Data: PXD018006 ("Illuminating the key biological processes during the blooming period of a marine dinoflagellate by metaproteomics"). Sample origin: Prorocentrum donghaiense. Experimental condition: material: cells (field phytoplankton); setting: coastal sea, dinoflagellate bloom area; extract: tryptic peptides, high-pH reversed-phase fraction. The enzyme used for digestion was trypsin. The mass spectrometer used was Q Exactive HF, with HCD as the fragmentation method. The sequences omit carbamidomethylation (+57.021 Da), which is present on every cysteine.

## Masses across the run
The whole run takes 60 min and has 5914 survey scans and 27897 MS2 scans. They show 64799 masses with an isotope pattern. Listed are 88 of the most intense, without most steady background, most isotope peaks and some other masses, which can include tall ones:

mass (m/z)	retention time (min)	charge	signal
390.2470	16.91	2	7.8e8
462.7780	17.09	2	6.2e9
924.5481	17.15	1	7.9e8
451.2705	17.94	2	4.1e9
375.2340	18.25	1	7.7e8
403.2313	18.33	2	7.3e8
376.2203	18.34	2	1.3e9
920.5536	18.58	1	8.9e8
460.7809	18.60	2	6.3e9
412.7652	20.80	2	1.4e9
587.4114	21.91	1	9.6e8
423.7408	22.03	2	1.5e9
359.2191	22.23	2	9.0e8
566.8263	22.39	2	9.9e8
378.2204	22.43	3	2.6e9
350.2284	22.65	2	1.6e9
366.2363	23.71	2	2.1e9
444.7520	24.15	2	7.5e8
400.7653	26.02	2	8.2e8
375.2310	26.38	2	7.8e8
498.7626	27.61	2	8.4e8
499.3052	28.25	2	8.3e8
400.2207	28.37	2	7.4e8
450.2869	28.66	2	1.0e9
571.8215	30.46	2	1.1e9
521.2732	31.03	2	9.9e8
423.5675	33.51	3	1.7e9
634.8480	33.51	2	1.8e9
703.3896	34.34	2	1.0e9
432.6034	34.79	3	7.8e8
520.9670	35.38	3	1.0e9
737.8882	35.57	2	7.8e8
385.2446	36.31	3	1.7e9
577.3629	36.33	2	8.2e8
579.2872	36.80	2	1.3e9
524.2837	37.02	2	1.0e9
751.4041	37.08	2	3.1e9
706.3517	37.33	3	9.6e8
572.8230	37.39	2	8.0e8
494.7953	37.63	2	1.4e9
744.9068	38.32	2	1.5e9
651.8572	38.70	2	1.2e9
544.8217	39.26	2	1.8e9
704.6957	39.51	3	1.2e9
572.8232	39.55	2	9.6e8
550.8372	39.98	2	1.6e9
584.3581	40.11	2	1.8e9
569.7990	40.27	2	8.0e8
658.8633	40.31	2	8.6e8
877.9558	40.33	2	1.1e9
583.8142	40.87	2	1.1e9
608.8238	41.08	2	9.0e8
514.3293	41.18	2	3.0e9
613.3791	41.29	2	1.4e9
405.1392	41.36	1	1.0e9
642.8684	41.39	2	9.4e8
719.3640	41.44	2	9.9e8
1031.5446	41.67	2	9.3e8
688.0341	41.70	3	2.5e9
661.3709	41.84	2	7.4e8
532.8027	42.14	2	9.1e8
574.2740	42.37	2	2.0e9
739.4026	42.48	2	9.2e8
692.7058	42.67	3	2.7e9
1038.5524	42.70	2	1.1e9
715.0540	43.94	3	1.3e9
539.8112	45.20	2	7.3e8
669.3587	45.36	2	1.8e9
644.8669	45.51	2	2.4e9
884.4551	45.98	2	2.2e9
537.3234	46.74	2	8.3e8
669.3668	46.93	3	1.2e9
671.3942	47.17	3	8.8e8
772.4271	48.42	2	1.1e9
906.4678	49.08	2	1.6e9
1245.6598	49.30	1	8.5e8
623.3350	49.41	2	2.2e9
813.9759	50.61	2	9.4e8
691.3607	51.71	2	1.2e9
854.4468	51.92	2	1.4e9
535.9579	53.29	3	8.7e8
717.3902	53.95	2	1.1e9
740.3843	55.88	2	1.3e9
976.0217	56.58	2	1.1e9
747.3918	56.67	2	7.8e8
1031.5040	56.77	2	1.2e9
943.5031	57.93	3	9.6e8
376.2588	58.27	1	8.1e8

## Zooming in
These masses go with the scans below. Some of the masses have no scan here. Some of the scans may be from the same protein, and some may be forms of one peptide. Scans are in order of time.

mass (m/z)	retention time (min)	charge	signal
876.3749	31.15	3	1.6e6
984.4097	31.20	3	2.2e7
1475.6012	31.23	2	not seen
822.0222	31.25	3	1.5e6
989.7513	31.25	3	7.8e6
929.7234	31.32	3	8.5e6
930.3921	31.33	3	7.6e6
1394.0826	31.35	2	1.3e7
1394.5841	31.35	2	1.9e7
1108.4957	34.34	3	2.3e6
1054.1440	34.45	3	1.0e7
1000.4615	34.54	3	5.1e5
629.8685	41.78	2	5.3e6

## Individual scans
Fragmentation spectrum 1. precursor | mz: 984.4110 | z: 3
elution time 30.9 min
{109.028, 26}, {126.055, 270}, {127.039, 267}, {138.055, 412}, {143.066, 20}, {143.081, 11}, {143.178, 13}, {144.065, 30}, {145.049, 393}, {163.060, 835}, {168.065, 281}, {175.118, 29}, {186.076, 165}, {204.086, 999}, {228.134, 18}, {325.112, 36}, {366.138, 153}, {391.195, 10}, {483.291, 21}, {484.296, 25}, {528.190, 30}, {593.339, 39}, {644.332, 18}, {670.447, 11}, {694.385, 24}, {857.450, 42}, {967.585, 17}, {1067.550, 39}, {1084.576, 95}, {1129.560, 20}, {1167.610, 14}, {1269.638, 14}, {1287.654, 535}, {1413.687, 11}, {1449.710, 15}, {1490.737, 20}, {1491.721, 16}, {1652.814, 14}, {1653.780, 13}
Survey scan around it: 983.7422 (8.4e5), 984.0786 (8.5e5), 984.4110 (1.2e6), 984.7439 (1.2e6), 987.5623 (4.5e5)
Peak assignments:
175.118: y1
593.339: y5
694.385: y6
857.450: y7
228.134: b2
391.195: b3
138.055: oxonium HexNAc fragment
144.065: oxonium HexNAc fragment
168.065: oxonium HexNAc-2H2O
186.076: oxonium HexNAc-H2O
204.086: oxonium HexNAc
366.138: oxonium HexHexNAc
528.190: oxonium Hex2HexNAc
644.332: Y1(2+)
1084.576: Y0
1287.654: Y1
1490.737: Y2
Assignment: LN[+1864.6342]YTGTFIR selected as M+2, good, 90%

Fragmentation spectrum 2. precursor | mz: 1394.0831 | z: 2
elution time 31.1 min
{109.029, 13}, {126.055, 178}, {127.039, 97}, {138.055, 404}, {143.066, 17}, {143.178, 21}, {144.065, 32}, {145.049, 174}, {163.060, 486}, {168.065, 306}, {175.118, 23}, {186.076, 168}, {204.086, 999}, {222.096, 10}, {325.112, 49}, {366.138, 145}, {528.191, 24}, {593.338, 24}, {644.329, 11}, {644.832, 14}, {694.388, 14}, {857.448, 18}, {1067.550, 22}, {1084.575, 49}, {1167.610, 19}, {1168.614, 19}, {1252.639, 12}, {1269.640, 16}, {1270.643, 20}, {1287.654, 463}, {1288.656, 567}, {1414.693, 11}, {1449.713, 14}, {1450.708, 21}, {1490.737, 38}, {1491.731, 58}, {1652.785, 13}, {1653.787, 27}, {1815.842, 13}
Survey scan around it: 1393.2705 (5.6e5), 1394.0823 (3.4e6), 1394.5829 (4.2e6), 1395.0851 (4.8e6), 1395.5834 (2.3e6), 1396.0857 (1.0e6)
Peak assignments:
175.118: y1
593.338: y5
694.388: y6
857.448: y7
138.055: oxonium HexNAc fragment
144.065: oxonium HexNAc fragment
168.065: oxonium HexNAc-2H2O
186.076: oxonium HexNAc-H2O
204.086: oxonium HexNAc
366.138: oxonium HexHexNAc
528.191: oxonium Hex2HexNAc
644.329: Y1(2+)
1084.575: Y0
1287.654: Y1
1490.737: Y2
1652.785: Y3
644.832: Y1(2+) M+1
1288.656: Y1 M+1
1491.731: Y2 M+1
Assignment: LN[+1702.5813]YTGTFIR, good, 90%

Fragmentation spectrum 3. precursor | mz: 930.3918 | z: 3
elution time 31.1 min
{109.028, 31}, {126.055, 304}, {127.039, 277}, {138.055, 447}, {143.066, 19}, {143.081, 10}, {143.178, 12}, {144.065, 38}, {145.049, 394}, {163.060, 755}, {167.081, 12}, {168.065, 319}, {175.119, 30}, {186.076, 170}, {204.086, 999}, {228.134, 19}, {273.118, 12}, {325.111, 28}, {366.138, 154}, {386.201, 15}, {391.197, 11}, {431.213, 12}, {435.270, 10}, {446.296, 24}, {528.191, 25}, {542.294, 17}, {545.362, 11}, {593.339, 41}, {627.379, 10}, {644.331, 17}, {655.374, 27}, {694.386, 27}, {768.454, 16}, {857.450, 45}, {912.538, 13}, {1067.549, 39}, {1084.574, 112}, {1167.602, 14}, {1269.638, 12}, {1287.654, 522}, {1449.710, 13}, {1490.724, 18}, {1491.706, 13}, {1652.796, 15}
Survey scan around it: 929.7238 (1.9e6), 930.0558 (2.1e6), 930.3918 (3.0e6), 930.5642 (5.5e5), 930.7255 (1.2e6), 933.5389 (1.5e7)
Peak assignments:
175.119: y1
435.270: y3
593.339: y5
694.386: y6
857.450: y7
228.134: b2
391.197: b3
138.055: oxonium HexNAc fragment
144.065: oxonium HexNAc fragment
168.065: oxonium HexNAc-2H2O
186.076: oxonium HexNAc-H2O
204.086: oxonium HexNAc
366.138: oxonium HexHexNAc
528.191: oxonium Hex2HexNAc
644.331: Y1(2+)
1084.574: Y0
1287.654: Y1
1490.724: Y2
1652.796: Y3
Assignment: LN[+1702.5813]YTGTFIR selected as M+2, good, 90%

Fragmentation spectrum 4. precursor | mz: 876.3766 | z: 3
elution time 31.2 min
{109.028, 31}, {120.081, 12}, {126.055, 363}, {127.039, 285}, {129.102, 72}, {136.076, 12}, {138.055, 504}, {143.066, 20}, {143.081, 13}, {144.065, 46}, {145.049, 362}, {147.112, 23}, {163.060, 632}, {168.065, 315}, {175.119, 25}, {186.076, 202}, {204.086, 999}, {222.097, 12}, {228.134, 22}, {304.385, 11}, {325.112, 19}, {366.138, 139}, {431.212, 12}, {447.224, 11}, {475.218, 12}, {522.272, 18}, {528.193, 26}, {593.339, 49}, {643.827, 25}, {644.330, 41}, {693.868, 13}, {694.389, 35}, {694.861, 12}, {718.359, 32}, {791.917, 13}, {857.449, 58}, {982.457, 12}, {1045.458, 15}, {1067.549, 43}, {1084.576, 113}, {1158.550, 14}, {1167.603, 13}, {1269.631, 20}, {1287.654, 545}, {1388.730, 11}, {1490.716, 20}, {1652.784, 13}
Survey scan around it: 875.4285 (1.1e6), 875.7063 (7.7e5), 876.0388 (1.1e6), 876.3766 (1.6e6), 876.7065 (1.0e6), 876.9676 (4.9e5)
Peak assignments:
175.119: y1
593.339: y5
694.389: y6
857.449: y7
228.134: b2
475.218: b4-NH3
138.055: oxonium HexNAc fragment
144.065: oxonium HexNAc fragment
168.065: oxonium HexNAc-2H2O
186.076: oxonium HexNAc-H2O
204.086: oxonium HexNAc
366.138: oxonium HexHexNAc
528.193: oxonium Hex2HexNAc
644.330: Y1(2+)
1084.576: Y0
1287.654: Y1
1652.784: Y3
120.081: imm. F
136.076: imm. Y
Assignment: LN[+1540.5285]YTGTFIR selected as M+2, good, 90%

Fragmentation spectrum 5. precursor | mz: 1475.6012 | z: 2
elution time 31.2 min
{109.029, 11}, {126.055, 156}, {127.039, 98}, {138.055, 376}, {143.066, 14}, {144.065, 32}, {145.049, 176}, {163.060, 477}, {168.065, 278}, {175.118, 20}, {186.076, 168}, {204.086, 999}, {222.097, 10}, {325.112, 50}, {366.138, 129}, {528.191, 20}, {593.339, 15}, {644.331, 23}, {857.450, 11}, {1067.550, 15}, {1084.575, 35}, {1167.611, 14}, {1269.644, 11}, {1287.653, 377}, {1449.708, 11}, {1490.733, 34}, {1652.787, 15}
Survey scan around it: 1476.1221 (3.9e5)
Peak assignments:
175.118: y1
593.339: y5
857.450: y7
138.055: oxonium HexNAc fragment
144.065: oxonium HexNAc fragment
168.065: oxonium HexNAc-2H2O
186.076: oxonium HexNAc-H2O
204.086: oxonium HexNAc
366.138: oxonium HexHexNAc
528.191: oxonium Hex2HexNAc
644.331: Y1(2+)
1084.575: Y0
1287.653: Y1
1490.733: Y2
1652.787: Y3
Assignment: LNYTGTFIR carrying about 1865 Da of N-glycan of unsettled composition, taking the precursor as the M+1 isotope peak, good, 90%

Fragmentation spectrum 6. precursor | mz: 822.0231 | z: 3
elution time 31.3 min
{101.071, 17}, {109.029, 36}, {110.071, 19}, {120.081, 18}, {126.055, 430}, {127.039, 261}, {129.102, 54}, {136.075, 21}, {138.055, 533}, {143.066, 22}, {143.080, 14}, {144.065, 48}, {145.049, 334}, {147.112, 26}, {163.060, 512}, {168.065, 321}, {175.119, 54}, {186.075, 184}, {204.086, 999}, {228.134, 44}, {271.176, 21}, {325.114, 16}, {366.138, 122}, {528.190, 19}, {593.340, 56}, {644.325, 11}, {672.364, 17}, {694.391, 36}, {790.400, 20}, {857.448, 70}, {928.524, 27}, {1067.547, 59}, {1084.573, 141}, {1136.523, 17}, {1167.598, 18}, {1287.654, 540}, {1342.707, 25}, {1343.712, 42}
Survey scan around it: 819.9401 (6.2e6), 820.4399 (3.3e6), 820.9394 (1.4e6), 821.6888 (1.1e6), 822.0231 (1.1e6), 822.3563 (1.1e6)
Peak assignments:
175.119: y1
593.340: y5
694.391: y6
857.448: y7
228.134: b2
271.176: y2-NH3
138.055: oxonium HexNAc fragment
144.065: oxonium HexNAc fragment
168.065: oxonium HexNAc-2H2O
186.075: oxonium HexNAc-H2O
204.086: oxonium HexNAc
366.138: oxonium HexHexNAc
528.190: oxonium Hex2HexNAc
1084.573: Y0
1287.654: Y1
120.081: imm. F
136.075: imm. Y
Assignment: LN[+1378.4757]YTGTFIR selected as M+1, good, 90%

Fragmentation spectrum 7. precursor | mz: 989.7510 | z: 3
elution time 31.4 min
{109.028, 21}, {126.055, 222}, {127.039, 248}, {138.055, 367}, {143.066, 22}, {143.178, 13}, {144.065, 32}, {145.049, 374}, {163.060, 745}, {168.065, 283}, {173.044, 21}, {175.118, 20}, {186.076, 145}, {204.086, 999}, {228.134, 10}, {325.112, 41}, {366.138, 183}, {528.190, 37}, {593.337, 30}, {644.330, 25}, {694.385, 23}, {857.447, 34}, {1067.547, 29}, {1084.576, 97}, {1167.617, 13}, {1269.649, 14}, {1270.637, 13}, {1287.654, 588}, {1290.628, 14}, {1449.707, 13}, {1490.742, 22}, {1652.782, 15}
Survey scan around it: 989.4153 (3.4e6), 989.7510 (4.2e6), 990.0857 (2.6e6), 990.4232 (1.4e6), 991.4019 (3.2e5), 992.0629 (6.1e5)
Peak assignments:
175.118: y1
593.337: y5
694.385: y6
857.447: y7
228.134: b2
138.055: oxonium HexNAc fragment
144.065: oxonium HexNAc fragment
168.065: oxonium HexNAc-2H2O
186.076: oxonium HexNAc-H2O
204.086: oxonium HexNAc
366.138: oxonium HexHexNAc
528.190: oxonium Hex2HexNAc
644.330: Y1(2+)
1084.576: Y0
1287.654: Y1
1490.742: Y2
1652.782: Y3
Assignment: LNYTGTFIR with an N-glycan of about 1882 Da, composition not settled, taking the precursor as the M+1 isotope peak, good, 90%

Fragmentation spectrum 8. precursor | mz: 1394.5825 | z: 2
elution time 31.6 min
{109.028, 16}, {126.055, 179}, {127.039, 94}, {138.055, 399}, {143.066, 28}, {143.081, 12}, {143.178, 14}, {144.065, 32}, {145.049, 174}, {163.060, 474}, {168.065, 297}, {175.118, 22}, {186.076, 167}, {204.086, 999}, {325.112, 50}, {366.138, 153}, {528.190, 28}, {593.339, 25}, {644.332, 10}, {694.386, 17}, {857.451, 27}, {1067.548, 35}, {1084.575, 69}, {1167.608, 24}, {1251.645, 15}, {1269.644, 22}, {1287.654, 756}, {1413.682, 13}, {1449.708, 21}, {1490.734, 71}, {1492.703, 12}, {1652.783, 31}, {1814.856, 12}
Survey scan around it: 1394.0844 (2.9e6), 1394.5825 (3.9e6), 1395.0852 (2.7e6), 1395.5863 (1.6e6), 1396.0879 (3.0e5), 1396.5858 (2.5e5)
Peak assignments:
175.118: y1
593.339: y5
694.386: y6
857.451: y7
138.055: oxonium HexNAc fragment
144.065: oxonium HexNAc fragment
168.065: oxonium HexNAc-2H2O
186.076: oxonium HexNAc-H2O
204.086: oxonium HexNAc
366.138: oxonium HexHexNAc
528.190: oxonium Hex2HexNAc
644.332: Y1(2+)
1084.575: Y0
1287.654: Y1
1490.734: Y2
1652.783: Y3
1814.856: Y4
Assignment: LN[+1702.5813]YTGTFIR selected as M+1, good, 90%

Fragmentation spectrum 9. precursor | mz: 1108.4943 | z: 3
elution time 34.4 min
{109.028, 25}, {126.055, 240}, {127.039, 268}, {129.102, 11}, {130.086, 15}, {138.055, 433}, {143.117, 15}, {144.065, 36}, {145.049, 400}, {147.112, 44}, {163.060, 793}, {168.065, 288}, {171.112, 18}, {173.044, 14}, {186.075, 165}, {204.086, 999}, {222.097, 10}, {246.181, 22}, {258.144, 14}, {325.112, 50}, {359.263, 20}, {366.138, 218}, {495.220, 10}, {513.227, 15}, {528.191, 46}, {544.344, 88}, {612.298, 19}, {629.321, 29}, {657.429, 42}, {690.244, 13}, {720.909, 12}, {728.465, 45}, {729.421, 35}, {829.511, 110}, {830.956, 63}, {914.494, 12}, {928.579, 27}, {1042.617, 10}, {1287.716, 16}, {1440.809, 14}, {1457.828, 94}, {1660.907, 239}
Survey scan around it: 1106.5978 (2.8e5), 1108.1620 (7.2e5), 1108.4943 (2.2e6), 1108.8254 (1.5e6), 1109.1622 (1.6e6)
Peak assignments:
147.112: y1
246.181: y2
359.263: y3
544.344: y5
657.429: y6
728.465: y7
829.511: y8
1287.716: y13
171.112: b2
258.144: b3
629.321: b7
914.494: b10
129.102: y1-H2O
130.086: y1-NH3
612.298: b7-NH3
143.117: a2
138.055: oxonium HexNAc fragment
144.065: oxonium HexNAc fragment
168.065: oxonium HexNAc-2H2O
186.075: oxonium HexNAc-H2O
204.086: oxonium HexNAc
366.138: oxonium HexHexNAc
528.191: oxonium Hex2HexNAc
729.421: Y0(2+)
830.956: Y1(2+)
1457.828: Y0
1660.907: Y1
Assignment: VASGSN[+1864.6342]ITALGQLVK selected as M+1, good, 90%

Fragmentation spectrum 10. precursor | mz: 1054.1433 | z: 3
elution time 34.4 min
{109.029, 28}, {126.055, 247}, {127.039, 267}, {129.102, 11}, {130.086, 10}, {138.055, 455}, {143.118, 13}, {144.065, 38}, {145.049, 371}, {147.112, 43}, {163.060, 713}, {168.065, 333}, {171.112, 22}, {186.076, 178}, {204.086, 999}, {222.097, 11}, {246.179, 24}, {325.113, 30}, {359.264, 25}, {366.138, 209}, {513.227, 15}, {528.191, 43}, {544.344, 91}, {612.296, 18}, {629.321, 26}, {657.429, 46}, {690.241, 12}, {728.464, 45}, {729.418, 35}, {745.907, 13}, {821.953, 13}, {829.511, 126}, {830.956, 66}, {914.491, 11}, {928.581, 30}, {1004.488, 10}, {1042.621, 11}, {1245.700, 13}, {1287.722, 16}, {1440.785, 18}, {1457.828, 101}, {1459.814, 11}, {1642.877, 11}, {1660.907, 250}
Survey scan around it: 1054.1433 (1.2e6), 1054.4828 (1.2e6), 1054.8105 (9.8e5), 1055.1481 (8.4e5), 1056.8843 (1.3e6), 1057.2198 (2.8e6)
Peak assignments:
147.112: y1
246.179: y2
359.264: y3
544.344: y5
657.429: y6
728.464: y7
829.511: y8
1287.722: y13
171.112: b2
629.321: b7
914.491: b10
129.102: y1-H2O
130.086: y1-NH3
612.296: b7-NH3
143.118: a2
138.055: oxonium HexNAc fragment
144.065: oxonium HexNAc fragment
168.065: oxonium HexNAc-2H2O
186.076: oxonium HexNAc-H2O
204.086: oxonium HexNAc
366.138: oxonium HexHexNAc
528.191: oxonium Hex2HexNAc
729.418: Y0(2+)
830.956: Y1(2+)
1457.828: Y0
1660.907: Y1
Assignment: VASGSN[+1702.5813]ITALGQLVK, good, 90%

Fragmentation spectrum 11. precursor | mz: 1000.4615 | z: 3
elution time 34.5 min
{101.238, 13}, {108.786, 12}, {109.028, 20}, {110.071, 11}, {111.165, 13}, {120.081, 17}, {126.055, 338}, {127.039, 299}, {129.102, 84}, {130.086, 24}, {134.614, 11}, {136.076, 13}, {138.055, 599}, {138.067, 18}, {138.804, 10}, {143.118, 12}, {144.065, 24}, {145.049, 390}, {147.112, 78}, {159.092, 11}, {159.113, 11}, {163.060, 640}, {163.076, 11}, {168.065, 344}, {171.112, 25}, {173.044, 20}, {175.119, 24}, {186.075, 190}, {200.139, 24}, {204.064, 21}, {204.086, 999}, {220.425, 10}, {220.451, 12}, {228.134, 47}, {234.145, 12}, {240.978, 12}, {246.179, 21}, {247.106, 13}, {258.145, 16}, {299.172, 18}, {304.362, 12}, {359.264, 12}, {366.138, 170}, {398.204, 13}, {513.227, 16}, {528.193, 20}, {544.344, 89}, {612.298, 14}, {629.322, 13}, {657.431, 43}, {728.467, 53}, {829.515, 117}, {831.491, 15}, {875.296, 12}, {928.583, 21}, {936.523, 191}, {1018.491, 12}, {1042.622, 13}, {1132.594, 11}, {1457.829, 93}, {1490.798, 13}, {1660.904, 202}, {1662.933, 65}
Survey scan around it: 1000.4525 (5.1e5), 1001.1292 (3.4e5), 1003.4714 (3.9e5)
Peak assignments:
147.112: y1
246.179: y2
359.264: y3
544.344: y5
657.431: y6
728.467: y7
829.515: y8
171.112: b2
258.145: b3
629.322: b7
129.102: y1-H2O
130.086: y1-NH3
612.298: b7-NH3
143.118: a2
138.055: oxonium HexNAc fragment
144.065: oxonium HexNAc fragment
168.065: oxonium HexNAc-2H2O
186.075: oxonium HexNAc-H2O
204.086: oxonium HexNAc
366.138: oxonium HexHexNAc
528.193: oxonium Hex2HexNAc
1457.829: Y0
1660.904: Y1
200.139: int NI-CO
228.134: int NI
299.172: int LGQ
Assignment: VASGSN[+1540.5285]ITALGQLVK selected as M+1, good, 90%

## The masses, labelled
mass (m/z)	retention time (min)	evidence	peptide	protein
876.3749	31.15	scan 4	LN[+1540.5285]YTGTFIR selected as M+2	F-ATPase gamma subunit (A0ABN9S2D6)
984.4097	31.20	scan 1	LN[+1864.6342]YTGTFIR selected as M+2	F-ATPase gamma subunit (A0ABN9S2D6)
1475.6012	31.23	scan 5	LNYTGTFIR plus an N-glycan near 1865 Da; its composition is open, taking the precursor as the M+1 isotope peak	F-ATPase gamma subunit (A0ABN9S2D6)
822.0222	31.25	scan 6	LN[+1378.4757]YTGTFIR selected as M+1	F-ATPase gamma subunit (A0ABN9S2D6)
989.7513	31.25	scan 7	LNYTGTFIR plus an N-glycan near 1882 Da; its composition is open, taking the precursor as the M+1 isotope peak	F-ATPase gamma subunit (A0ABN9S2D6)
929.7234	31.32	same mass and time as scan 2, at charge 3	LN[+1702.5813]YTGTFIR	F-ATPase gamma subunit (A0ABN9S2D6)
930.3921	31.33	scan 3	LN[+1702.5813]YTGTFIR selected as M+2	F-ATPase gamma subunit (A0ABN9S2D6)
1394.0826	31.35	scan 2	LN[+1702.5813]YTGTFIR	F-ATPase gamma subunit (A0ABN9S2D6)
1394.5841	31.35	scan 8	LN[+1702.5813]YTGTFIR selected as M+1	F-ATPase gamma subunit (A0ABN9S2D6)
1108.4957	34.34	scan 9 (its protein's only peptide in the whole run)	VASGSN[+1864.6342]ITALGQLVK selected as M+1	Brix domain-containing protein (A0ABN9RF41) (rests on one peptide)
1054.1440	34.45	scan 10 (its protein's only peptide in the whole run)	VASGSN[+1702.5813]ITALGQLVK	Brix domain-containing protein (A0ABN9RF41) (rests on one peptide)
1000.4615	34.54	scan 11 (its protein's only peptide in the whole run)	VASGSN[+1540.5285]ITALGQLVK selected as M+1	Brix domain-containing protein (A0ABN9RF41) (rests on one peptide)
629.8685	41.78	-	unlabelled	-